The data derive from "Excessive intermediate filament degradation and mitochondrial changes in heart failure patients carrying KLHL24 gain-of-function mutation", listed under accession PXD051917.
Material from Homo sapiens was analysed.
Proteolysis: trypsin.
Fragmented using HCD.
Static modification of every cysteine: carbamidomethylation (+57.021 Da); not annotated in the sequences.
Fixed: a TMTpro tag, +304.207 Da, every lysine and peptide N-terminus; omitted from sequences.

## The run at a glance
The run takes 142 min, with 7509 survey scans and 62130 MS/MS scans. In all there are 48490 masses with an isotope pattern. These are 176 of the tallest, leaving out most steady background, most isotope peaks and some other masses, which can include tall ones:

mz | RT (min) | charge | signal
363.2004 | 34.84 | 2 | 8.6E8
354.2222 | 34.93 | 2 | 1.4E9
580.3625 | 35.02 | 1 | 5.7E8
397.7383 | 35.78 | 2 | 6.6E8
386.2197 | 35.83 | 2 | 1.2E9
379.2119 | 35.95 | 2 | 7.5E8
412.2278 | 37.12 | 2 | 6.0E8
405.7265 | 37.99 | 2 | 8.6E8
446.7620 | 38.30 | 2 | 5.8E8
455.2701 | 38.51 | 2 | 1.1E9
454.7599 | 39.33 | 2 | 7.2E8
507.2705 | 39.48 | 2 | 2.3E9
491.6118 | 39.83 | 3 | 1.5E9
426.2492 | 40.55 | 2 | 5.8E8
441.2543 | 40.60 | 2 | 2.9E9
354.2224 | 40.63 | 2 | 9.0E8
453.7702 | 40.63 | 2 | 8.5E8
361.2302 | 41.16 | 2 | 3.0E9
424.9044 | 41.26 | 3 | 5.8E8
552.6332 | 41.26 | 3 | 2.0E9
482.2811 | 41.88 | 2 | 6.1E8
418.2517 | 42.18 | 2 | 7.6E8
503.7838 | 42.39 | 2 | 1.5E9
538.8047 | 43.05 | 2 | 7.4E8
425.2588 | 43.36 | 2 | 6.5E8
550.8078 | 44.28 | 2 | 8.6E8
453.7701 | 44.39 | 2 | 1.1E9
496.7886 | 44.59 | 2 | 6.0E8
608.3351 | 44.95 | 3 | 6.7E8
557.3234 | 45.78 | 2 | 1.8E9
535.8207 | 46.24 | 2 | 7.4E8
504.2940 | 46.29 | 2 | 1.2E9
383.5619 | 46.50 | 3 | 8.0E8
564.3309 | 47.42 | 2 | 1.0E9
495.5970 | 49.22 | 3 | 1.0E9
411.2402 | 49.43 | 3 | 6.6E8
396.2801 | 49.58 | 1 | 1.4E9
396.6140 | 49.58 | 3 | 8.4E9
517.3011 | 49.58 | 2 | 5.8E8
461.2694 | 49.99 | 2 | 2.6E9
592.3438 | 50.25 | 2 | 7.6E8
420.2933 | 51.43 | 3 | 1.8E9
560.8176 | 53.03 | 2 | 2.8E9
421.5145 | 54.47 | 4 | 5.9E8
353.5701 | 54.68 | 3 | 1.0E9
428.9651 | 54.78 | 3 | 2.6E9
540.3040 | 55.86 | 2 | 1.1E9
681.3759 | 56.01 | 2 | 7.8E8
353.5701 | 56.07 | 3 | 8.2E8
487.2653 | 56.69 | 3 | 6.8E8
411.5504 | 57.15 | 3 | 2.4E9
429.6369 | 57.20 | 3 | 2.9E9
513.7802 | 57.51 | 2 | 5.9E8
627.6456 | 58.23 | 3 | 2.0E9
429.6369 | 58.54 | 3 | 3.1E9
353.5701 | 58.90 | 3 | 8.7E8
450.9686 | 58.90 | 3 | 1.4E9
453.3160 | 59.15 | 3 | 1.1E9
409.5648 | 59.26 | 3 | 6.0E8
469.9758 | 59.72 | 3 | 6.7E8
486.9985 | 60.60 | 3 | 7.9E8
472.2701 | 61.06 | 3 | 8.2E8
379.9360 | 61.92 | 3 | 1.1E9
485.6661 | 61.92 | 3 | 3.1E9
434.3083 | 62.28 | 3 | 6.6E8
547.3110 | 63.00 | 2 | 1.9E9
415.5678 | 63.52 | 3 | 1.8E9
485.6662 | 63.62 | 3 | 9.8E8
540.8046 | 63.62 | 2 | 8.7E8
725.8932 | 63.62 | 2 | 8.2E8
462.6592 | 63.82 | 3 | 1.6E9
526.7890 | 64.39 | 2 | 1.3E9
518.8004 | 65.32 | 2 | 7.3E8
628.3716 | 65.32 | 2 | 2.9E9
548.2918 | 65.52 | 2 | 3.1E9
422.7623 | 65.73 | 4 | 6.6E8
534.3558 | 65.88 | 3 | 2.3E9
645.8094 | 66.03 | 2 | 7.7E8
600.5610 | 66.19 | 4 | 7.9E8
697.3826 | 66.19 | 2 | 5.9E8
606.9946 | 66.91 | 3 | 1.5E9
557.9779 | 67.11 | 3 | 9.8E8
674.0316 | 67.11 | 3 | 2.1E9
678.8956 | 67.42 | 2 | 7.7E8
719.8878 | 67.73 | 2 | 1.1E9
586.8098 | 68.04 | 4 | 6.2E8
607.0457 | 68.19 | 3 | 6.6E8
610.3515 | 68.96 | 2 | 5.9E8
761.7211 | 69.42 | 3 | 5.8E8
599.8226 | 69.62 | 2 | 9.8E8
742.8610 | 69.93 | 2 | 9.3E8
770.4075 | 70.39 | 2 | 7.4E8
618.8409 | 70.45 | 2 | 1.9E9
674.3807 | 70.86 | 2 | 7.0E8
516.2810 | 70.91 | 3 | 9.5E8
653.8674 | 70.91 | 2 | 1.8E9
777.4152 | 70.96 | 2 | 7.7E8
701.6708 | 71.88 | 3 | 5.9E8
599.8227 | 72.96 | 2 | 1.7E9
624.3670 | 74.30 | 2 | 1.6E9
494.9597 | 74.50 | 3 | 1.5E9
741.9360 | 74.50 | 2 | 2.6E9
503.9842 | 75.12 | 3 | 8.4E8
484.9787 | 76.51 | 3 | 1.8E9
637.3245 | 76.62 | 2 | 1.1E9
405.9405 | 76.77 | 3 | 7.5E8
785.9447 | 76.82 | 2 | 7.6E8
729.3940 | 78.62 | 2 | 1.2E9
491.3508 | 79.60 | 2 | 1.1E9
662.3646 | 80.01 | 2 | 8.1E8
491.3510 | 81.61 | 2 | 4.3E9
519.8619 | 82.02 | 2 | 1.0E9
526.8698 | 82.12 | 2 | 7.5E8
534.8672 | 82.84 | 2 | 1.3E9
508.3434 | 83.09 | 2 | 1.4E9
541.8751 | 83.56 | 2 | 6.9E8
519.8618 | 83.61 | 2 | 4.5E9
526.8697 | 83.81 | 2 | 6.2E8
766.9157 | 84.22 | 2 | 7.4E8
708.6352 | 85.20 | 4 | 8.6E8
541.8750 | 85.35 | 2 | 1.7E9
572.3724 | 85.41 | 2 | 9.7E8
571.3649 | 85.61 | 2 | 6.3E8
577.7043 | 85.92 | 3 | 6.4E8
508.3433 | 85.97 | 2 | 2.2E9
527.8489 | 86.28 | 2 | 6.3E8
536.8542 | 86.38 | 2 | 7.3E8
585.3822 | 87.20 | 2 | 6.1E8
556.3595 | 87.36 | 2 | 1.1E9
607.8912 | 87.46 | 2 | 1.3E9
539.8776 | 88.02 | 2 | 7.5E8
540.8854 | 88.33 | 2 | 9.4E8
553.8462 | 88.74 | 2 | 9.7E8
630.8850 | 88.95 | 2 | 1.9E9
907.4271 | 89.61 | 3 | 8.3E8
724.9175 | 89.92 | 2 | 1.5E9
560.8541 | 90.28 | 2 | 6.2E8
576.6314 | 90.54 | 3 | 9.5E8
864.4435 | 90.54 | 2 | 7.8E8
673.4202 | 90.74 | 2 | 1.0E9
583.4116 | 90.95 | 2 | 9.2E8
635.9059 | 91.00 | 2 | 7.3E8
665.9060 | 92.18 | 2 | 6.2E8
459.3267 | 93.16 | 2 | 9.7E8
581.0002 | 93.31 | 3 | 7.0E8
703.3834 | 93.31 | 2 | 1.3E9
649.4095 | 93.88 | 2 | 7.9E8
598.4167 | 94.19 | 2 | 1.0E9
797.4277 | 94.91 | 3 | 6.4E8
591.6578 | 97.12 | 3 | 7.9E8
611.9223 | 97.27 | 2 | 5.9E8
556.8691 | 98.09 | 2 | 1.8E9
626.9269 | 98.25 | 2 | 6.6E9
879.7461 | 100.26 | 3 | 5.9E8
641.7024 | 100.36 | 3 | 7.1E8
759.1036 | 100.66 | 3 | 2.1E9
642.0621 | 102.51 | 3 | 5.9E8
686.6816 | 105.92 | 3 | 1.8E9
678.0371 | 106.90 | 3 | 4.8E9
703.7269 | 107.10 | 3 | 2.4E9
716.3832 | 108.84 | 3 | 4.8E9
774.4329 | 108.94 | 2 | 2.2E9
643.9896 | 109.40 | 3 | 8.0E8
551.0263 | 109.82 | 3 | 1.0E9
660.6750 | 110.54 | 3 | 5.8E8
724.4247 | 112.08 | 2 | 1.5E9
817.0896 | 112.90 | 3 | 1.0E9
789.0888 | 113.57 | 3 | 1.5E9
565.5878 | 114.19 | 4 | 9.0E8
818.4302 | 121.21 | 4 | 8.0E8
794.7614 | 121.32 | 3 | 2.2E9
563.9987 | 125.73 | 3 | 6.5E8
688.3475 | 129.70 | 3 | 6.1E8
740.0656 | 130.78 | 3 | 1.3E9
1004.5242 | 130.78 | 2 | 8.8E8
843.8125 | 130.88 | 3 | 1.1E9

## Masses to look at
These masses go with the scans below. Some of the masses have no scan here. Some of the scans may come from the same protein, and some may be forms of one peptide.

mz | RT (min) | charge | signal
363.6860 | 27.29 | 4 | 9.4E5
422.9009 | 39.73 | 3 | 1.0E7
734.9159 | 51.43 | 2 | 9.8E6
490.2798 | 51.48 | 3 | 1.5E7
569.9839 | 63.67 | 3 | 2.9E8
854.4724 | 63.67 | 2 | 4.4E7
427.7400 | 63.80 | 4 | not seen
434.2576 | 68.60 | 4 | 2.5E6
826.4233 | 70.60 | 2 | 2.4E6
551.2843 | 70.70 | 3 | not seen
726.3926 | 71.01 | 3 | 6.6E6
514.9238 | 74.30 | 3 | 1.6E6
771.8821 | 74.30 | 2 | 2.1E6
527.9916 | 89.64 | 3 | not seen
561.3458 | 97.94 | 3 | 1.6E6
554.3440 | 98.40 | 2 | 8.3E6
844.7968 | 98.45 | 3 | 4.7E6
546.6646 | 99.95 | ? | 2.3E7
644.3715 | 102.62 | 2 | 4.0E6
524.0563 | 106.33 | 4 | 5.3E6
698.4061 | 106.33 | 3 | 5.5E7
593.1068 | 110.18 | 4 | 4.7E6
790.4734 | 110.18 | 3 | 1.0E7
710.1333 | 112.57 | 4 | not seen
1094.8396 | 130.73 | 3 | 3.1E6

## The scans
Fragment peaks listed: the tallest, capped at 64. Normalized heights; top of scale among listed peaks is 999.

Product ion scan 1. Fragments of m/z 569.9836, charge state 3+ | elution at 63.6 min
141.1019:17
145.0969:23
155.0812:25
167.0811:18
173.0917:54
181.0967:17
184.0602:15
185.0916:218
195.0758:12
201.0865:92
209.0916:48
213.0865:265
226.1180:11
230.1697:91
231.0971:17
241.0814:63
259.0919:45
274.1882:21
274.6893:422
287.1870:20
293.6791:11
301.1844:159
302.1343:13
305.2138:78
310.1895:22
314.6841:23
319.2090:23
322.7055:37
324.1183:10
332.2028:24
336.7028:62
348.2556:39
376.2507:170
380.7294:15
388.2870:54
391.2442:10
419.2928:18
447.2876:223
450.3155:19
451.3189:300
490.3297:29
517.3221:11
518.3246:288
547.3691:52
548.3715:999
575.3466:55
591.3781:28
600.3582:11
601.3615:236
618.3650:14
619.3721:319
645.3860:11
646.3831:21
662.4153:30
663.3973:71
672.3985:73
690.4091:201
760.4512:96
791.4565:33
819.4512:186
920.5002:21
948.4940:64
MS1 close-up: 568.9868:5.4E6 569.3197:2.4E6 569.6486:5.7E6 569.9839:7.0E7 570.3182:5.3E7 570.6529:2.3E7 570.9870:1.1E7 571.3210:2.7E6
Potential peptides:
- AAATAEEPDPK (near certain)
Source protein: Nucleosome assembly protein 1-like 4 (NAP1L4, Q99733)
Fragment annotation:
451.3189 → y1
548.3715 → y2
274.6893 → y2 2+
663.3973 → y3
332.2028 → y3 2+
760.4512 → y4
380.7294 → y4 2+
376.2507 → b1
447.2876 → b2
518.3246 → b3
619.3721 → b4
690.4091 → b5
819.4512 → b6
948.4940 → b7
645.3860 → y3-H2O
601.3615 → b4-H2O
672.3985 → b5-H2O
348.2556 → a1
419.2928 → a2
490.3297 → a3
591.3781 → a4
662.4153 → a5
791.4565 → a6
920.5002 → a7
145.0969 → internal-AT-CO
155.0812 → internal-AT-H2O
173.0917 → internal-AT
185.0916 → internal-PD-CO
201.0865 → internal-AE
213.0865 → internal-PD
231.0971 → internal-EE-CO
241.0814 → internal-EE-H2O
259.0919 → internal-EE
302.1343 → internal-TAE
305.2138 → tag ion

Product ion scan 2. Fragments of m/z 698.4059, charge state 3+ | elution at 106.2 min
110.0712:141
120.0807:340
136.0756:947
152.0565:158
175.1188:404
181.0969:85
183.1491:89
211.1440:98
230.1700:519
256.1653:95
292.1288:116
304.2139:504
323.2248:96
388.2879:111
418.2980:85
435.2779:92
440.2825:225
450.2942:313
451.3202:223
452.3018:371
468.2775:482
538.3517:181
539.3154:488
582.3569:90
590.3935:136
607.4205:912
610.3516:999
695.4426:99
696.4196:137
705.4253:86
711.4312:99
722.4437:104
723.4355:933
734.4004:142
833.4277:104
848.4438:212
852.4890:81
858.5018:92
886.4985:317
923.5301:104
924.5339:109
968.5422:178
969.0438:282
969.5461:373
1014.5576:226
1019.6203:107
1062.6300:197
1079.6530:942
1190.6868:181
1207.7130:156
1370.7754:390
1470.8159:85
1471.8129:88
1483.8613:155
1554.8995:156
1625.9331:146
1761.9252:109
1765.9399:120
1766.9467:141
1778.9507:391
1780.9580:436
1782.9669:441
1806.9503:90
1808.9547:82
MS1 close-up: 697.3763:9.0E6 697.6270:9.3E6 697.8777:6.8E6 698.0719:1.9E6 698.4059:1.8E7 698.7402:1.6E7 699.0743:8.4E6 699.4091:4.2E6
Potential peptides:
- YAALYQPLFDKR (near certain)
Source protein: Nucleosome assembly protein 1-like 4 (NAP1L4, Q99733)
Fragment annotation:
175.1188 → y1
607.4205 → y2
304.2139 → y2 2+
722.4437 → y3
1079.6530 → y6
1207.7130 → y7
1370.7754 → y8
1483.8613 → y9
1554.8995 → y10
1625.9331 → y11
468.2775 → b1
539.3154 → b2
610.3516 → b3
723.4355 → b4
886.4985 → b5
1014.5576 → b6
590.3935 → y2-NH3
852.4890 → y4-NH3
1062.6300 → y6-NH3
1190.6868 → y7-NH3
705.4253 → b4-H2O
440.2825 → a1
582.3569 → a3
695.4426 → a4
858.5018 → a5
183.1491 → internal-PL-CO
211.1440 → internal-PL
256.1653 → internal-AAL
292.1288 → internal-YQ
120.0807 → imm F
136.0756 → imm Y

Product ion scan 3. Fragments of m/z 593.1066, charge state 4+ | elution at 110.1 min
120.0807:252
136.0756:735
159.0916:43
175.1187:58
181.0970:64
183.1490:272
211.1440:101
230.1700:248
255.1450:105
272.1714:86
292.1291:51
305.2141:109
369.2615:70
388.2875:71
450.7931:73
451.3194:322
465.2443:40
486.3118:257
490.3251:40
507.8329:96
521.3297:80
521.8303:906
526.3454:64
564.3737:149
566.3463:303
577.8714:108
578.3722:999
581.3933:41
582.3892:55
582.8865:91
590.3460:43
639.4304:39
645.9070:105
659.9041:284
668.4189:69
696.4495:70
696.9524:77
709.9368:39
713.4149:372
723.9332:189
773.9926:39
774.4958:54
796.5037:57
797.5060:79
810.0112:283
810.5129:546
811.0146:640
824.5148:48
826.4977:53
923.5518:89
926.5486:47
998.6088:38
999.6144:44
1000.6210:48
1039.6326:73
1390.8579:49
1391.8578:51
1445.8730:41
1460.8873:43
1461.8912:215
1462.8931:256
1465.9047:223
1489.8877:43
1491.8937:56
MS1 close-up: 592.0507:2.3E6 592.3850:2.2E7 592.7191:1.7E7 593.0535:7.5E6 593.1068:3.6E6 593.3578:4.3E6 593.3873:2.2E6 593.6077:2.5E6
Potential peptides:
- KYAALYQPLFDK (near certain)
Source protein: Nucleosome assembly protein 1-like 4 (NAP1L4, Q99733)
Fragment annotation:
451.3194 → y1
566.3463 → y2
713.4149 → y3
826.4977 → y4
923.5518 → y5
369.2615 → b1 2+
450.7931 → b2 2+
486.3118 → b3 2+
521.8303 → b4 2+
578.3722 → b5 2+
659.9041 → b6 2+
723.9332 → b7 2+
183.1490 → internal-PL-CO
211.1440 → internal-PL
292.1291 → internal-YQ
120.0807 → imm F
136.0756 → imm Y
305.2141 → tag ion

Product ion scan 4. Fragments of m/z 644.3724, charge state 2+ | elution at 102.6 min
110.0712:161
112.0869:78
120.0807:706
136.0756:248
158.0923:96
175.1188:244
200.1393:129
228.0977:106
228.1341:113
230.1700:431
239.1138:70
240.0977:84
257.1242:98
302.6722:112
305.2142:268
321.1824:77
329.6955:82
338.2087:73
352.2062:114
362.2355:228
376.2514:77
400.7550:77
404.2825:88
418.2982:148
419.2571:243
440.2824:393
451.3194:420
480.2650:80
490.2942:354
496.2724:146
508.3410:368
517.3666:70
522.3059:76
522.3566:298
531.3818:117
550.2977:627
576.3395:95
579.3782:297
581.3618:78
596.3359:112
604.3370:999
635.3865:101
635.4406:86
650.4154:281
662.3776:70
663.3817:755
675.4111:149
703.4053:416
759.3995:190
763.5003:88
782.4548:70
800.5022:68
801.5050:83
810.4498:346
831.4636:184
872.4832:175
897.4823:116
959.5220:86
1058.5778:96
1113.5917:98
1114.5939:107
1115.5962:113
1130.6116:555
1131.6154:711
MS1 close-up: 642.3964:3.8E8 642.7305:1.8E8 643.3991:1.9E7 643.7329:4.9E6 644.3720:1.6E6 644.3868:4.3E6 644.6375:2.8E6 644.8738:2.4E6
Potential peptides:
- GFSYLLAGR (very likely)
Source protein: Peroxisomal membrane protein PEX16 (PEX16, Q9Y5Y5)
Fragment annotation:
175.1188 → y1
362.2355 → b1
596.3359 → b3
759.3995 → b4
872.4832 → b5
158.0923 → y1-NH3
112.0869 → imm R-NH3
120.0807 → imm F
136.0756 → imm Y
305.2142 → tag ion
Looks chimeric with: NMLFSGTNIAAGK (3+, m/z 644.70): y1 451.3194, y2 508.3410, b2 550.2977, y3 579.3782, y4 650.4154, b3 663.3817, y5 763.5003, b4 810.4498, b5 897.4823

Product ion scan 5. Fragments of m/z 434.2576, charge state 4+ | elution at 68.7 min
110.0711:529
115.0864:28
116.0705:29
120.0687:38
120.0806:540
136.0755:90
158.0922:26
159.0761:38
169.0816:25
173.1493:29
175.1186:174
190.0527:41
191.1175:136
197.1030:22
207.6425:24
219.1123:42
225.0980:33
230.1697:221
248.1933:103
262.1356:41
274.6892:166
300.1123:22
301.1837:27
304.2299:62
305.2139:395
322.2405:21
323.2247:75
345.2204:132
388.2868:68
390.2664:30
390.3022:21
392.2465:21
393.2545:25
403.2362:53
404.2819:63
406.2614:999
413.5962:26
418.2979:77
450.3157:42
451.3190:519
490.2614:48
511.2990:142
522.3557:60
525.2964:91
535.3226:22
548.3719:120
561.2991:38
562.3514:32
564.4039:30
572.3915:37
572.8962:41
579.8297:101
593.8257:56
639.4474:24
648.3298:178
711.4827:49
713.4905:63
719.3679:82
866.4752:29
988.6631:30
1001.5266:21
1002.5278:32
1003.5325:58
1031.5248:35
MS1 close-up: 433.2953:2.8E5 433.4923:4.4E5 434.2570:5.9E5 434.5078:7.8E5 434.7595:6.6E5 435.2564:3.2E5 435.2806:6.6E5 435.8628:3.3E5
Potential peptides:
- LACRPFHPK (very likely)
Source protein: 3-oxoacyl-[acyl-carrier-protein] synthase, mitochondrial (OXSM, Q9NWU1)
Fragment annotation:
451.3190 → y1
548.3719 → y2
274.6892 → y2 2+
418.2979 → b1
403.2362 → b4 2+
525.2964 → b6 2+
593.8257 → b7 2+
390.3022 → a1
110.0711 → imm H
120.0806 → imm F
305.2139 → tag ion

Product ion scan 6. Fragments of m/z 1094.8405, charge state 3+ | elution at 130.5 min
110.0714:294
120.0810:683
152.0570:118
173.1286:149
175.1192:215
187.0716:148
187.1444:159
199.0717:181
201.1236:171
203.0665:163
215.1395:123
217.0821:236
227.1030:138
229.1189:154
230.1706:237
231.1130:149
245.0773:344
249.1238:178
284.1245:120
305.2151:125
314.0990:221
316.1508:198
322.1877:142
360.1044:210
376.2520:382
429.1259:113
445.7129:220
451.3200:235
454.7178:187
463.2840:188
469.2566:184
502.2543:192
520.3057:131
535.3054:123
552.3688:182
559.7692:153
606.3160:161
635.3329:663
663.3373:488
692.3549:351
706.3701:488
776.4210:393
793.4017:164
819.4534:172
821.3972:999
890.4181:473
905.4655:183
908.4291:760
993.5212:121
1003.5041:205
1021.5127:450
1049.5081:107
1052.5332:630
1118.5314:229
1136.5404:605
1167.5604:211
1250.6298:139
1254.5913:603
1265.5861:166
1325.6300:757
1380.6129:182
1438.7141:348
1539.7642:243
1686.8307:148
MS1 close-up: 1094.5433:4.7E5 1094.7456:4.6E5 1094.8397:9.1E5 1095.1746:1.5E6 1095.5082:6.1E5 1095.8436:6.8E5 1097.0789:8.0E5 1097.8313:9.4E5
Potential peptides:
- ASGDGESLDEDSEFTLASDFEIGHFFR (near certain)
Source protein: Nucleosome assembly protein 1-like 4 (NAP1L4, Q99733)
Fragment annotation:
175.1192 → y1
322.1877 → y2
469.2566 → y3
606.3160 → y4
663.3373 → y5
776.4210 → y6
905.4655 → y7
1052.5332 → y8
1167.5604 → y9
1254.5913 → y10
1325.6300 → y11
1438.7141 → y12
1539.7642 → y13
1686.8307 → y14
376.2520 → b1
463.2840 → b2
520.3057 → b3
635.3329 → b4
692.3549 → b5
821.3972 → b6
908.4291 → b7
1021.5127 → b8
1136.5404 → b9
1265.5861 → b10
1380.6129 → b11
890.4181 → b7-H2O
1003.5041 → b8-H2O
1118.5314 → b9-H2O
793.4017 → a6
993.5212 → a8
173.1286 → internal-SL-CO
187.0716 → internal-GE
187.1444 → internal-TL-CO
199.0717 → internal-ES-H2O
201.1236 → internal-SL
203.0665 → internal-DS
215.1395 → internal-TL
217.0821 → internal-ES
229.1189 → internal-LD
231.1130 → internal-FT-H2O
245.0773 → internal-DE
249.1238 → internal-FT
316.1508 → internal-SLD
360.1044 → internal-DED
110.0714 → imm H
120.0810 → imm F
305.2151 → tag ion

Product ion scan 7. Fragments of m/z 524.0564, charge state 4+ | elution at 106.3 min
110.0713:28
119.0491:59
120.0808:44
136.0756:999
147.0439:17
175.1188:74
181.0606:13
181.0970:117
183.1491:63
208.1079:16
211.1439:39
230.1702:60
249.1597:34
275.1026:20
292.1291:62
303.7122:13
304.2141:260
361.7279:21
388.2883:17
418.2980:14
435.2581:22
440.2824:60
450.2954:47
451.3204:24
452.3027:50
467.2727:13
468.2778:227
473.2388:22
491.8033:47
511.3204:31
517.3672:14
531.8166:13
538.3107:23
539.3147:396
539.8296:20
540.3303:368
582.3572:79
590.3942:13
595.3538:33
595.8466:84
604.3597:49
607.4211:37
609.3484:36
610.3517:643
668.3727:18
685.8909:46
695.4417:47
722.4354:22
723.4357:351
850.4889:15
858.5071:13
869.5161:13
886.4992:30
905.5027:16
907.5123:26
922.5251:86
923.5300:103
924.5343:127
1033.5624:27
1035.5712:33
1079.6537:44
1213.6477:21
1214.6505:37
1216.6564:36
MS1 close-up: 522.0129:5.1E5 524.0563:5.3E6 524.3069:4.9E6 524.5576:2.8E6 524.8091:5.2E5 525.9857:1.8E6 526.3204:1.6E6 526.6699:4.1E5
The same neutral mass as scan 2, in a different charge state and at about the same time. Shared peaks include that scan's b2, b3, b4, b5, y1, y2, y2 2+ and y6.
Potential peptides:
- YAALYQPLFDKR (near certain)
Source protein: Nucleosome assembly protein 1-like 4 (NAP1L4, Q99733)
Fragment annotation:
175.1188 → y1
607.4211 → y2
304.2141 → y2 2+
361.7279 → y3 2+
869.5161 → y4
435.2581 → y4 2+
491.8033 → y5 2+
1079.6537 → y6
540.3303 → y6 2+
604.3597 → y7 2+
685.8909 → y8 2+
468.2778 → b1
539.3147 → b2
610.3517 → b3
723.4357 → b4
886.4992 → b5
590.3942 → y2-NH3
531.8166 → y6-NH3 2+
595.3538 → y7-H2O 2+
595.8466 → y7-NH3 2+
440.2824 → a1
511.3204 → a2
582.3572 → a3
695.4417 → a4
858.5071 → a5
183.1491 → internal-PL-CO
211.1439 → internal-PL
292.1291 → internal-YQ
473.2388 → internal-PLFD
120.0808 → imm F
136.0756 → imm Y

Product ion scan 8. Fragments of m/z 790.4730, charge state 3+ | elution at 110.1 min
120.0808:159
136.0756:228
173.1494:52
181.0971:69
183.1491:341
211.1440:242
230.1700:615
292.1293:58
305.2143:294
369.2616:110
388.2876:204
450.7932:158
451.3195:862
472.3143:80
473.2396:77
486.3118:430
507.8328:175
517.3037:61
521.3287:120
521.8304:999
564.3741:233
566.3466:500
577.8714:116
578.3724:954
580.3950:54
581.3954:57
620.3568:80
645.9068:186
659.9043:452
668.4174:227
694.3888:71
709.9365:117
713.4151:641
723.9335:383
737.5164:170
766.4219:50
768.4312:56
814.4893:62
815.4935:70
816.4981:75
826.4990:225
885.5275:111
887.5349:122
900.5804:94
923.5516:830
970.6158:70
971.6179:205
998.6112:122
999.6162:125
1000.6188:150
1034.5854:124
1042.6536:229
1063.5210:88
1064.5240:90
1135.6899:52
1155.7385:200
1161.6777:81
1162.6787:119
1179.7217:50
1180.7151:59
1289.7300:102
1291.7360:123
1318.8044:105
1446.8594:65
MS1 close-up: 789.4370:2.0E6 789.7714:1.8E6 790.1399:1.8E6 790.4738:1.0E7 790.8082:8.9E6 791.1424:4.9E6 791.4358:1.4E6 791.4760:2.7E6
The same neutral mass as scan 3, in a different charge state and at about the same time. Shared peaks include scan 3's b5 2+, b6 2+, b7 2+, y1, y2, y3, y4 and y5.
Potential peptides:
- KYAALYQPLFDK (near certain)
Source protein: Nucleosome assembly protein 1-like 4 (NAP1L4, Q99733)
Fragment annotation:
451.3195 → y1
566.3466 → y2
713.4151 → y3
826.4990 → y4
923.5516 → y5
737.5164 → b1
369.2616 → b1 2+
900.5804 → b2
450.7932 → b2 2+
971.6179 → b3
486.3118 → b3 2+
1042.6536 → b4
521.8304 → b4 2+
1155.7385 → b5
578.3724 → b5 2+
1318.8044 → b6
659.9043 → b6 2+
1446.8594 → b7
723.9335 → b7 2+
1034.5854 → y6-NH3
517.3037 → y6-H2O 2+
183.1491 → internal-PL-CO
211.1440 → internal-PL
292.1293 → internal-YQ
473.2396 → internal-PLFD
120.0808 → imm F
136.0756 → imm Y
305.2143 → tag ion

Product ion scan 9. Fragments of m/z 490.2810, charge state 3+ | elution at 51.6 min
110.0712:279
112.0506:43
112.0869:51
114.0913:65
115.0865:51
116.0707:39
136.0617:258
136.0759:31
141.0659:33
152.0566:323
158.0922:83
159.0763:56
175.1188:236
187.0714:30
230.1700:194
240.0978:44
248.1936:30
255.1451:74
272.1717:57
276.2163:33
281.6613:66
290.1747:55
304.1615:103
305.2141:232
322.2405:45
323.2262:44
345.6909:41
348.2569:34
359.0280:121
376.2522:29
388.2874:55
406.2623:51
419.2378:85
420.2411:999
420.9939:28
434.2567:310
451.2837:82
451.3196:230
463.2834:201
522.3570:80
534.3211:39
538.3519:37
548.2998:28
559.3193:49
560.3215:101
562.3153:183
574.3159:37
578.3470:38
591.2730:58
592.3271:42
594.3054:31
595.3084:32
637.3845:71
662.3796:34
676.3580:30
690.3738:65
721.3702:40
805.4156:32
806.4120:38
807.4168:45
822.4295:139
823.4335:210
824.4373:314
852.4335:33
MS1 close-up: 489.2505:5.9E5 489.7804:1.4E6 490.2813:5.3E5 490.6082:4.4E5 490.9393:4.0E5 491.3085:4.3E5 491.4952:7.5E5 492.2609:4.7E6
Potential peptides:
- EQQAADAK (near certain)
Source protein: ADP-ribosylation factor GTPase-activating protein 2 (ARFGAP2, Q8N6H7)
Fragment annotation:
451.3196 → y1
522.3570 → y2
637.3845 → y3
434.2567 → b1
562.3153 → b2
690.3738 → b3
406.2623 → a1
534.3211 → a2
662.3796 → a3
305.2141 → tag ion

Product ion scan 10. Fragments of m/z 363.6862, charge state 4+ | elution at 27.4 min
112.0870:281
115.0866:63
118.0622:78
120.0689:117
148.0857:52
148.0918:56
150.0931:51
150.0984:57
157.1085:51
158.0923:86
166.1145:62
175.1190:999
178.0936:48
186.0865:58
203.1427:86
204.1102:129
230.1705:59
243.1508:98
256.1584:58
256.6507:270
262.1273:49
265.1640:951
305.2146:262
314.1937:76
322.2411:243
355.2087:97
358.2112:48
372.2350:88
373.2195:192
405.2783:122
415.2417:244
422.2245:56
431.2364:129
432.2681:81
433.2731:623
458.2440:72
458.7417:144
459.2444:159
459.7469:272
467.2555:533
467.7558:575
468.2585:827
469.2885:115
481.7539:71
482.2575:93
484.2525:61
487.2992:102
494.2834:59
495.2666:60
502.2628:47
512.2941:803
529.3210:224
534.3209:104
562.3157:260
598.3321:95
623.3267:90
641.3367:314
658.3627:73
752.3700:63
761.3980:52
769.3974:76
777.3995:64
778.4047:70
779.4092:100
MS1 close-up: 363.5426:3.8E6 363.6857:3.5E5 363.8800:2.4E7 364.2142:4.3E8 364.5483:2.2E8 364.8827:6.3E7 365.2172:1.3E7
Potential peptides: no confident match

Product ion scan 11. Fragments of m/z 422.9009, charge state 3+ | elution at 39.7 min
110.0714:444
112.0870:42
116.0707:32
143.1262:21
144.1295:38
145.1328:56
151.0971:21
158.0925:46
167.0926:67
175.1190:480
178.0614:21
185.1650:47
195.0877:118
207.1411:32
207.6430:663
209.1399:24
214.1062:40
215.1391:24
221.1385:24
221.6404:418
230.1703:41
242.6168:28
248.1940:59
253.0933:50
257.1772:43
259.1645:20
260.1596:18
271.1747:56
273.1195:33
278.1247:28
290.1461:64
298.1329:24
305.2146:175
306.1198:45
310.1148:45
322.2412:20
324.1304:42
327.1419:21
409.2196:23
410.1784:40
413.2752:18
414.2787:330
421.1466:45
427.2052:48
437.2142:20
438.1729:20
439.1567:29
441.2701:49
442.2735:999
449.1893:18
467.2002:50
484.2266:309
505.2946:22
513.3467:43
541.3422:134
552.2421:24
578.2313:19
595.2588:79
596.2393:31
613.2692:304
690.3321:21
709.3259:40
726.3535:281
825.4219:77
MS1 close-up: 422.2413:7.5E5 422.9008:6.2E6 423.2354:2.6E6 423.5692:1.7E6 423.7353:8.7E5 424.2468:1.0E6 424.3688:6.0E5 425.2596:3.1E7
Potential peptides:
- HVLEGHDR (near certain)
Source protein: Coatomer subunit alpha (COPA, P53621)
Fragment annotation:
175.1190 → y1
290.1461 → y2
427.2052 → y3
214.1062 → y3 2+
484.2266 → y4
242.6168 → y4 2+
613.2692 → y5
726.3535 → y6
825.4219 → y7
442.2735 → b1
221.6404 → b1 2+
541.3422 → b2
271.1747 → b2 2+
158.0925 → y1-NH3
273.1195 → y2-NH3
410.1784 → y3-NH3
467.2002 → y4-NH3
595.2588 → y5-H2O
596.2393 → y5-NH3
298.1329 → y5-H2O 2+
709.3259 → y6-NH3
414.2787 → a1
513.3467 → a2
167.0926 → internal-GH-CO
195.0877 → internal-GH
253.0933 → internal-HD
306.1198 → internal-EGH-H2O
310.1148 → internal-GHD
324.1304 → internal-EGH
437.2142 → internal-LEGH
439.1567 → internal-EGHD
110.0714 → imm H
112.0870 → imm R-NH3
305.2146 → tag ion

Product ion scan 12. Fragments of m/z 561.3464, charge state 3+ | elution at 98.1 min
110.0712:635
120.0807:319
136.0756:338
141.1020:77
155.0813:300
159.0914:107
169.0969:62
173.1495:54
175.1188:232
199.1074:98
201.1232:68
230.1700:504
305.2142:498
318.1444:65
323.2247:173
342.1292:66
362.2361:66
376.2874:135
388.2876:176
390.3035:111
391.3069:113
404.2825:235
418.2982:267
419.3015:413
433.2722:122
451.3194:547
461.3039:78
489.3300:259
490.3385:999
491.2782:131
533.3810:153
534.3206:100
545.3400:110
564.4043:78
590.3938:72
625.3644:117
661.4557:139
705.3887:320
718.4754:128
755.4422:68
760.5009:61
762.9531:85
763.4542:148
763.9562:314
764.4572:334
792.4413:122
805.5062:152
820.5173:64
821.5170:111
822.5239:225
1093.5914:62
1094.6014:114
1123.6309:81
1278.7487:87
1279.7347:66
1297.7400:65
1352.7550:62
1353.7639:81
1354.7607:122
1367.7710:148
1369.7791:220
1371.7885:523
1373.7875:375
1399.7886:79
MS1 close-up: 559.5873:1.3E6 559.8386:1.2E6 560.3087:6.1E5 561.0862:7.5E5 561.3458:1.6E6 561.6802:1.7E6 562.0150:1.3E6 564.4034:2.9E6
Potential peptides:
- VWDISGLRK (very likely)
Source protein: Coatomer subunit alpha (COPA, P53621)
Fragment annotation:
451.3194 → y1
489.3300 → y6 2+
1278.7487 → y8
404.2825 → b1
705.3887 → b3
590.3938 → y2-NH3
760.5009 → y4-NH3
376.2874 → a1
159.0914 → imm W
305.2142 → tag ion

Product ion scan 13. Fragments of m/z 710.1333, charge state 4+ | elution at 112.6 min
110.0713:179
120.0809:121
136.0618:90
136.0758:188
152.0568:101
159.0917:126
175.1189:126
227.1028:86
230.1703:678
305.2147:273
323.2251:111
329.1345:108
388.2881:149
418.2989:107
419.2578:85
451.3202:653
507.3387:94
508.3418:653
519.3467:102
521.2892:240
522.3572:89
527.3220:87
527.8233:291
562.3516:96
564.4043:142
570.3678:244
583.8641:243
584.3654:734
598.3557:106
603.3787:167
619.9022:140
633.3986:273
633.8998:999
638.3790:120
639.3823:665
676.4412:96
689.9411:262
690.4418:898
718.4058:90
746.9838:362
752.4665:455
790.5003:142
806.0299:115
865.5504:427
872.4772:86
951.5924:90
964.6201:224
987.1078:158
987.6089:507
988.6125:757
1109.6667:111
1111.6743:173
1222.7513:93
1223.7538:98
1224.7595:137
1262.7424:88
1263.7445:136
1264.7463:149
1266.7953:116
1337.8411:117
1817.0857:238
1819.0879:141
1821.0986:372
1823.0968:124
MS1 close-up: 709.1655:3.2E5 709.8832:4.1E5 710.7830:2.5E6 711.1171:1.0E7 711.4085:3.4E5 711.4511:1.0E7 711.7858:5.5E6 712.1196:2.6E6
Potential peptides:
- NLADATIEINTDDNLEPELK with an M+1 precursor (very likely)
Source protein: von Willebrand factor A domain-containing protein 8 (VWA8, A3KMH1)
Fragment annotation:
451.3202 → y1
564.4043 → y2
790.5003 → y4
419.2578 → b1
603.3787 → b3
718.4058 → b4
872.4772 → b6-H2O
305.2147 → tag ion

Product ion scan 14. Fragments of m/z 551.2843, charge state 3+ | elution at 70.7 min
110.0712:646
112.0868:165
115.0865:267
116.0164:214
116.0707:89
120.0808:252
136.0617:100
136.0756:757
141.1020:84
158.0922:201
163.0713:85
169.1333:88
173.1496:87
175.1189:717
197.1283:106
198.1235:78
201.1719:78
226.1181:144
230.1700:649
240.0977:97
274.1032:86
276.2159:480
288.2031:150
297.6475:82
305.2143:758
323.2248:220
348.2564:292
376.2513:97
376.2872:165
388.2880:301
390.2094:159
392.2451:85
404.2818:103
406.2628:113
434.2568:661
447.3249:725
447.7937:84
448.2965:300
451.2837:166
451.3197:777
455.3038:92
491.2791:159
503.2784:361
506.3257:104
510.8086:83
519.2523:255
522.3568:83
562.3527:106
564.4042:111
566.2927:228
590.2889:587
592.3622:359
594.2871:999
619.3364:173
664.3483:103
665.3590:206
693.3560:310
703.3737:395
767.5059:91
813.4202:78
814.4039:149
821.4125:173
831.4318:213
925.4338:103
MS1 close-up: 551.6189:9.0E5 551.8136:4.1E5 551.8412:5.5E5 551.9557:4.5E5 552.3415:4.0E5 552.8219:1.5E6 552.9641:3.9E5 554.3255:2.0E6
Potential peptides:
- ECVQQLAENTR (near certain)
Source protein: Serine palmitoyltransferase 2 (SPTLC2, O15270)
Fragment annotation:
175.1189 → y1
390.2094 → y3
519.2523 → y4
590.2889 → y5
703.3737 → y6
831.4318 → y7
434.2568 → b1
594.2871 → b2
693.3560 → b3
821.4125 → b4
158.0922 → y1-NH3
813.4202 → y7-H2O
814.4039 → y7-NH3
406.2628 → a1
566.2927 → a2
665.3590 → a3
112.0868 → imm R-NH3
305.2143 → tag ion

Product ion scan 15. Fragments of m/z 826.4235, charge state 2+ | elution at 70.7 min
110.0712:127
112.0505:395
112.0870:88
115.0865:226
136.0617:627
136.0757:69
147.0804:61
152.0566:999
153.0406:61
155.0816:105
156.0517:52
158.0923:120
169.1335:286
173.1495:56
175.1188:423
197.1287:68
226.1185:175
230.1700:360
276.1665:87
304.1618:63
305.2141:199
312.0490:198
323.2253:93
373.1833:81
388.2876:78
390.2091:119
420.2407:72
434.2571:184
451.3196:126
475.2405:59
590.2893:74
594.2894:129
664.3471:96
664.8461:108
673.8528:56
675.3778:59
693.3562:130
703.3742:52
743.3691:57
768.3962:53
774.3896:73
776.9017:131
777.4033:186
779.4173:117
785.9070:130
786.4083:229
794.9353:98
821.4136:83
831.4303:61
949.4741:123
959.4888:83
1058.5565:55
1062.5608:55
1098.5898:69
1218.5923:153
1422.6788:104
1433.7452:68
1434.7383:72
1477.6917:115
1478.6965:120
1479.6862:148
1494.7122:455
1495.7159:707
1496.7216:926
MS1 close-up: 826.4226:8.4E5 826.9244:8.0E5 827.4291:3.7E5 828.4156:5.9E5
The same neutral mass as scan 14, in a different charge state and at about the same time. Shared peaks include scan 14's b2, b3, b4, y1, y3, y5, y6 and y7.
Potential peptides:
- ECVQQLAENTR (near certain)
Source protein: Serine palmitoyltransferase 2 (SPTLC2, O15270)
Fragment annotation:
175.1188 → y1
276.1665 → y2
390.2091 → y3
590.2893 → y5
703.3742 → y6
831.4303 → y7
959.4888 → y8
1058.5565 → y9
1218.5923 → y10
434.2571 → b1
594.2894 → b2
693.3562 → b3
821.4136 → b4
949.4741 → b5
1062.5608 → b6
158.0923 → y1-NH3
373.1833 → y3-NH3
112.0870 → imm R-NH3
305.2141 → tag ion

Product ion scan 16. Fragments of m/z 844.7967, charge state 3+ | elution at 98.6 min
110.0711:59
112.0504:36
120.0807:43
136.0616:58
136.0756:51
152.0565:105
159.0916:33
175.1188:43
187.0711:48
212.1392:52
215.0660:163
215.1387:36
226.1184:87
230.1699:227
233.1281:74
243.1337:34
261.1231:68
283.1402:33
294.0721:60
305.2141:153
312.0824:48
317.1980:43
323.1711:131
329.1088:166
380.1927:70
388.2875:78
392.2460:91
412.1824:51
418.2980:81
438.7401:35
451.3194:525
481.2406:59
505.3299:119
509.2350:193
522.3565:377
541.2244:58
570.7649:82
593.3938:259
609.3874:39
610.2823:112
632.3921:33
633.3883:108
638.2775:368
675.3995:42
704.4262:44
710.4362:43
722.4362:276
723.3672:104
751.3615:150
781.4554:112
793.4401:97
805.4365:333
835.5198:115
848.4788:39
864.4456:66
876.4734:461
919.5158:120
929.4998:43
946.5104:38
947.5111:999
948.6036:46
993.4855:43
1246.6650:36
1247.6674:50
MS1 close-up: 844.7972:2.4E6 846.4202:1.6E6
Potential peptides:
- SLQGDAAPPQGEELIEAAK (near certain)
Source protein: Diacylglycerol kinase zeta (DGKZ, Q13574)
Fragment annotation:
451.3194 → y1
522.3565 → y2
593.3938 → y3
722.4362 → y4
835.5198 → y5
948.6036 → y6
793.4401 → y12 2+
392.2460 → b1
505.3299 → b2
633.3883 → b3
805.4365 → b5
876.4734 → b6
947.5111 → b7
704.4262 → y4-H2O
929.4998 → b7-H2O
848.4788 → a6
919.5158 → a7
187.0711 → internal-DA
215.1387 → internal-EL-CO
226.1184 → internal-PQ
243.1337 → internal-EL
283.1402 → internal-PQG
323.1711 → internal-PPQ
380.1927 → internal-PPQG
412.1824 → internal-PQGE
509.2350 → internal-PPQGE
541.2244 → internal-PQGEE
638.2775 → internal-PPQGEE
305.2141 → tag ion

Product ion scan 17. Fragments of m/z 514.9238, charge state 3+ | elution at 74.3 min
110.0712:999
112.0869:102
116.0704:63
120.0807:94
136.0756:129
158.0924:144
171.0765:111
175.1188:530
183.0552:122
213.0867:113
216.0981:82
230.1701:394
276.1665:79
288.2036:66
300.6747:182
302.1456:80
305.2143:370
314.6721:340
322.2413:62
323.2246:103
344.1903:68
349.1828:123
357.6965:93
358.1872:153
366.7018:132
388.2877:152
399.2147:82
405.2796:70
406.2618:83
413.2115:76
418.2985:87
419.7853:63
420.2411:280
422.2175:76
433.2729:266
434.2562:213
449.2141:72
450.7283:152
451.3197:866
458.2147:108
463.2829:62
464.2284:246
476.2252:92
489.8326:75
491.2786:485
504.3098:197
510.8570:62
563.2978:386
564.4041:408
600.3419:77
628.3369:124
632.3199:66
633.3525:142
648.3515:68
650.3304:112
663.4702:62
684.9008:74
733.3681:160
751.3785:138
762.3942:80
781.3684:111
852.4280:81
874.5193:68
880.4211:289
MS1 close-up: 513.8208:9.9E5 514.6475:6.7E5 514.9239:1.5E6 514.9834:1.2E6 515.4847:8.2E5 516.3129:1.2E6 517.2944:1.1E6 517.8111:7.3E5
Potential peptides:
- QAEESMVASMR (near certain)
Source protein: ADP-ribosylation factor GTPase-activating protein 2 (ARFGAP2, Q8N6H7)
Fragment annotation:
175.1188 → y1
464.2284 → y4
563.2978 → y5
781.3684 → y7
433.2729 → b1
504.3098 → b2
633.3525 → b3
762.3942 → b4
158.0924 → y1-NH3
405.2796 → a1
112.0869 → imm R-NH3
305.2143 → tag ion

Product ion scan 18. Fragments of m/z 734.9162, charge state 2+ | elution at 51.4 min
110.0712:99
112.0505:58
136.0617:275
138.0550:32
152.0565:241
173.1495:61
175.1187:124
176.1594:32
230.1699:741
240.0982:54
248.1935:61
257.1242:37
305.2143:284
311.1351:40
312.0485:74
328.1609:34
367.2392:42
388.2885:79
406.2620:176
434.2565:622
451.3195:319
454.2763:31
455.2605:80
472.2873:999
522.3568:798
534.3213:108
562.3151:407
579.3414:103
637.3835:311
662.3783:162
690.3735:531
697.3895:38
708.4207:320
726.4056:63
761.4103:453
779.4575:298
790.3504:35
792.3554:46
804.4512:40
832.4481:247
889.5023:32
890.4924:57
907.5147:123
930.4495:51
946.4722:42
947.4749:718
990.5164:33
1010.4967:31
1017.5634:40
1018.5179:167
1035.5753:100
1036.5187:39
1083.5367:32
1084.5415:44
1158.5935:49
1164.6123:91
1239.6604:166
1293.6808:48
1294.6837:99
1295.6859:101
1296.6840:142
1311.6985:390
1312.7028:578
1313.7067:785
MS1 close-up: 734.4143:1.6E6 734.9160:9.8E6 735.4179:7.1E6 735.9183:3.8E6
Same neutral mass as scan 9, at another charge and at about the same time. Recurring here: that scan's b1, b2, b3, y1, y2 and y3.
Potential peptides:
- EQQAADAK (near certain)
Source protein: ADP-ribosylation factor GTPase-activating protein 2 (ARFGAP2, Q8N6H7)
Fragment annotation:
451.3195 → y1
522.3568 → y2
637.3835 → y3
708.4207 → y4
779.4575 → y5
907.5147 → y6
1035.5753 → y7
434.2565 → b1
562.3151 → b2
690.3735 → b3
761.4103 → b4
832.4481 → b5
947.4749 → b6
1018.5179 → b7
889.5023 → y6-H2O
890.4924 → y6-NH3
1017.5634 → y7-H2O
930.4495 → b6-NH3
406.2620 → a1
534.3213 → a2
662.3783 → a3
804.4512 → a5
990.5164 → a7
726.4056 → parent-NH3 2+
257.1242 → internal-QQ
328.1609 → internal-QQA
305.2143 → tag ion

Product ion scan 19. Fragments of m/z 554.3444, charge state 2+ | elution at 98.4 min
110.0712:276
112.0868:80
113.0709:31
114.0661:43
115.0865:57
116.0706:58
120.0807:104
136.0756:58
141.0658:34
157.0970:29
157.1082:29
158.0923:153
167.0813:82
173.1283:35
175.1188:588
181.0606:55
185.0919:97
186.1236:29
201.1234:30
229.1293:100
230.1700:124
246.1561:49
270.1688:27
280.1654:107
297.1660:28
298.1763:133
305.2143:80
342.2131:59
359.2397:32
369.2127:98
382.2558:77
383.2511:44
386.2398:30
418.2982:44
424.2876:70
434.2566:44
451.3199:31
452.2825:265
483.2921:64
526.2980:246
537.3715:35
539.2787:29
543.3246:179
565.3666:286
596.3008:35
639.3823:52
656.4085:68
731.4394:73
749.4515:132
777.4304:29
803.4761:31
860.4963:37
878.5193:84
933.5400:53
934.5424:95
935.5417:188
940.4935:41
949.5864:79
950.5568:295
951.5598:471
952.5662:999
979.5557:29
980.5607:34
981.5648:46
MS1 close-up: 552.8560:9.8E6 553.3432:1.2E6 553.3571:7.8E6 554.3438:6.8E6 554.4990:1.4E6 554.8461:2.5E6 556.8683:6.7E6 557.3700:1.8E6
Potential peptides:
- FLPSLAR (near certain)
Source protein: von Willebrand factor A domain-containing protein 8 (VWA8, A3KMH1)
Fragment annotation:
175.1188 → y1
246.1561 → y2
359.2397 → y3
543.3246 → y5
656.4085 → y6
452.2825 → b1
565.3666 → b2
749.4515 → b4
157.1082 → y1-H2O
158.0923 → y1-NH3
229.1293 → y2-NH3
342.2131 → y3-NH3
526.2980 → y5-NH3
639.3823 → y6-NH3
731.4394 → b4-H2O
424.2876 → a1
537.3715 → a2
280.1654 → internal-LPS-H2O
298.1763 → internal-LPS
369.2127 → internal-PSLA
112.0868 → imm R-NH3
120.0807 → imm F
305.2143 → tag ion

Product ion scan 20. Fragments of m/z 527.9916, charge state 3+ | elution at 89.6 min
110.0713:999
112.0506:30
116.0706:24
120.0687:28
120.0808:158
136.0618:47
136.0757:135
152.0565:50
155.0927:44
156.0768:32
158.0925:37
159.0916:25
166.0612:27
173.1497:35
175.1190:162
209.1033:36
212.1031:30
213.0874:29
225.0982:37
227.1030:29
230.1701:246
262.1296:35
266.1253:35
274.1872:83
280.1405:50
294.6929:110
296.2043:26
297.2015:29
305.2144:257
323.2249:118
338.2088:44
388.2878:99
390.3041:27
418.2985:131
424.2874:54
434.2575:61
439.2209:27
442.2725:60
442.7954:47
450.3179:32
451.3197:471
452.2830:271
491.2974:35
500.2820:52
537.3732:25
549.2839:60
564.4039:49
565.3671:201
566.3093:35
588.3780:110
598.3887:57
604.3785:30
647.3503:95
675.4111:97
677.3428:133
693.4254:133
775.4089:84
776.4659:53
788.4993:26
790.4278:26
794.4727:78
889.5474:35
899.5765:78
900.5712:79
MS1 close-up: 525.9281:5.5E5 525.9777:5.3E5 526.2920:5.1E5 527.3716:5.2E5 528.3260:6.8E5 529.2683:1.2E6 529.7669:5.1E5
Potential peptides:
- FIQTLSHK (near certain)
Source protein: von Willebrand factor A domain-containing protein 8 (VWA8, A3KMH1)
Fragment annotation:
451.3197 → y1
588.3780 → y2
294.6929 → y2 2+
675.4111 → y3
338.2088 → y3 2+
788.4993 → y4
889.5474 → y5
452.2830 → b1
565.3671 → b2
693.4254 → b3
794.4727 → b4
776.4659 → b4-H2O
424.2874 → a1
537.3732 → a2
225.0982 → internal-SH
110.0713 → imm H
120.0808 → imm F
305.2144 → tag ion

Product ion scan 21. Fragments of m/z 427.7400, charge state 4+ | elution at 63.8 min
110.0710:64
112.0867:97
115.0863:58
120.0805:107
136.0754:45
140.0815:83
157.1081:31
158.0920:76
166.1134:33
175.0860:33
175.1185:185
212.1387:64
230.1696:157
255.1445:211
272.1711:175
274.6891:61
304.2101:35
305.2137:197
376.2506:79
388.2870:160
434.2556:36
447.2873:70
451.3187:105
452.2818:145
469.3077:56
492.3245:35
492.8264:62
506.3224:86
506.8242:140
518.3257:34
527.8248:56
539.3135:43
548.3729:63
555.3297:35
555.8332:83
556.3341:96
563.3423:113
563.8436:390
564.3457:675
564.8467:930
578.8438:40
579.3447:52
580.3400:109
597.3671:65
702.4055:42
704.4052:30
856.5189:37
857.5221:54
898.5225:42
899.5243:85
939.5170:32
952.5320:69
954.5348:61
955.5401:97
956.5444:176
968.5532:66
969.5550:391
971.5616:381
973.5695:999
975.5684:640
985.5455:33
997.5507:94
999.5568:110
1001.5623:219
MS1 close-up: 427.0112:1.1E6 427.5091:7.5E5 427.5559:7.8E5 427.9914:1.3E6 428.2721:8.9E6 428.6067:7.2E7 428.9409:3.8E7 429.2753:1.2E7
The same neutral mass as scan 1, at another charge and at about the same time. Recurring here: scan 1's b1, b2, b3, y1, y2 and y2 2+.
Potential peptides:
- AAATAEEPDPK (very likely)
Source protein: Nucleosome assembly protein 1-like 4 (NAP1L4, Q99733)
Fragment annotation:
451.3187 → y1
548.3729 → y2
274.6891 → y2 2+
376.2506 → b1
447.2873 → b2
518.3257 → b3
305.2137 → tag ion

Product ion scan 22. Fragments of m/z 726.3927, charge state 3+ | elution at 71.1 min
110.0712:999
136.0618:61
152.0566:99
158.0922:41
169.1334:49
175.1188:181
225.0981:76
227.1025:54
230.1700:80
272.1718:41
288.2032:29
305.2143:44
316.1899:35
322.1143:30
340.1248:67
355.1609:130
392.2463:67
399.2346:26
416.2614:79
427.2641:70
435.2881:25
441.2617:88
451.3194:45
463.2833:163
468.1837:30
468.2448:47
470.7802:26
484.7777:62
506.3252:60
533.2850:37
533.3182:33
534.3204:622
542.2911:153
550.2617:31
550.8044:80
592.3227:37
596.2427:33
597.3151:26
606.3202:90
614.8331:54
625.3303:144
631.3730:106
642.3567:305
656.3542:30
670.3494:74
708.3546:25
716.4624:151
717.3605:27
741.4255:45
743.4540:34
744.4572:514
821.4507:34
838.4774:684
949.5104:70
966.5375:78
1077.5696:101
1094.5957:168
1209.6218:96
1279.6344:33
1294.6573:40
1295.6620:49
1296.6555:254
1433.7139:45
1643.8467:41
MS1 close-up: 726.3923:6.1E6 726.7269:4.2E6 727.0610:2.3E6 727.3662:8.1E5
Potential peptides:
- SAAPLHSDQQPVPEQLR (near certain)
Source protein: Diacylglycerol kinase zeta (DGKZ, Q13574)
Fragment annotation:
175.1188 → y1
288.2032 → y2
416.2614 → y3
642.3567 → y5
741.4255 → y6
838.4774 → y7
966.5375 → y8
1094.5957 → y9
1209.6218 → y10
1296.6555 → y11
1433.7139 → y12
717.3605 → y12 2+
1643.8467 → y14
392.2463 → b1
463.2833 → b2
534.3204 → b3
631.3730 → b4
744.4572 → b5
441.2617 → b6 2+
484.7777 → b7 2+
542.2911 → b8 2+
606.3202 → b9 2+
670.3494 → b10 2+
158.0922 → y1-NH3
399.2346 → y3-NH3
625.3303 → y5-NH3
821.4507 → y7-NH3
949.5104 → y8-NH3
1077.5696 → y9-NH3
1279.6344 → y11-NH3
708.3546 → y12-H2O 2+
533.2850 → b8-H2O 2+
597.3151 → b9-H2O 2+
435.2881 → a2
506.3252 → a3
716.4624 → a5
225.0981 → internal-HS
227.1025 → internal-PE
322.1143 → internal-HSD-H2O
340.1248 → internal-HSD
355.1609 → internal-PEQ
468.1837 → internal-HSDQ
468.2448 → internal-PEQL
550.2617 → internal-PLHSD
110.0712 → imm H
305.2143 → tag ion

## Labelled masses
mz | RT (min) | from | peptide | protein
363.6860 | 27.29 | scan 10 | no label | -
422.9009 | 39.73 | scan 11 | HVLEGHDR | COPA
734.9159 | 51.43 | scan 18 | EQQAADAK | ARFGAP2
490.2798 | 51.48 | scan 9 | EQQAADAK | ARFGAP2
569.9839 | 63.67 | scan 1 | AAATAEEPDPK | NAP1L4
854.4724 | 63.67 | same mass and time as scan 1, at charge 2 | AAATAEEPDPK | NAP1L4
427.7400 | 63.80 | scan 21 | AAATAEEPDPK | NAP1L4
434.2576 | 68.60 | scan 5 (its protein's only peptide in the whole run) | LACRPFHPK | OXSM (rests on one peptide)
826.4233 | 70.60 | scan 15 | ECVQQLAENTR | SPTLC2
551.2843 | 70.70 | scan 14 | ECVQQLAENTR | SPTLC2
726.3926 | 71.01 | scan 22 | SAAPLHSDQQPVPEQLR | DGKZ
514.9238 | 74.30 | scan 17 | QAEESMVASMR | ARFGAP2
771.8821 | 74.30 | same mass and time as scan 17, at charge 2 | QAEESMVASMR | ARFGAP2
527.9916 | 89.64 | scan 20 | FIQTLSHK | VWA8
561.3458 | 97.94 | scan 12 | VWDISGLRK | COPA
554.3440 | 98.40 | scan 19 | FLPSLAR | VWA8
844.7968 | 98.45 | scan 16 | SLQGDAAPPQGEELIEAAK | DGKZ
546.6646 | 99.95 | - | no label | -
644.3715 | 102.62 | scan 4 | GFSYLLAGR | PEX16
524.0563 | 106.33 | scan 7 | YAALYQPLFDKR | NAP1L4
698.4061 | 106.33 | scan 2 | YAALYQPLFDKR | NAP1L4
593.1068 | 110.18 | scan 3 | KYAALYQPLFDK | NAP1L4
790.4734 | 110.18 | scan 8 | KYAALYQPLFDK | NAP1L4
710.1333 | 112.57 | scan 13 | NLADATIEINTDDNLEPELK with an M+1 precursor | VWA8
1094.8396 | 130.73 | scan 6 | ASGDGESLDEDSEFTLASDFEIGHFFR | NAP1L4

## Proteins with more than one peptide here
- Scans 1, 2, 3, 6, 7, 8 and 21: 4 peptides of Nucleosome assembly protein 1-like 4 (NAP1L4, Q99733). These scans cover residues 94-106, 147-157 and 298-324 of its 375 residues.
- Scans 9, 17 and 18: 2 peptides of ADP-ribosylation factor GTPase-activating protein 2 (ARFGAP2, Q8N6H7). These scans cover residues 256-263 and 265-275 of its 521 residues.
- Scans 11 and 12: 2 peptides of Coatomer subunit alpha (COPA, P53621). These scans cover residues 161-169 and 199-206 of its 1224 residues.
- Scans 13, 19 and 20: 3 peptides of von Willebrand factor A domain-containing protein 8 (VWA8, A3KMH1). These scans cover residues 421-428, 689-695 and 701-720 of its 1905 residues.
- Scans 16 and 22: 2 peptides of Diacylglycerol kinase zeta (DGKZ, Q13574). These scans cover residues 629-645 and 781-799 of its 928 residues.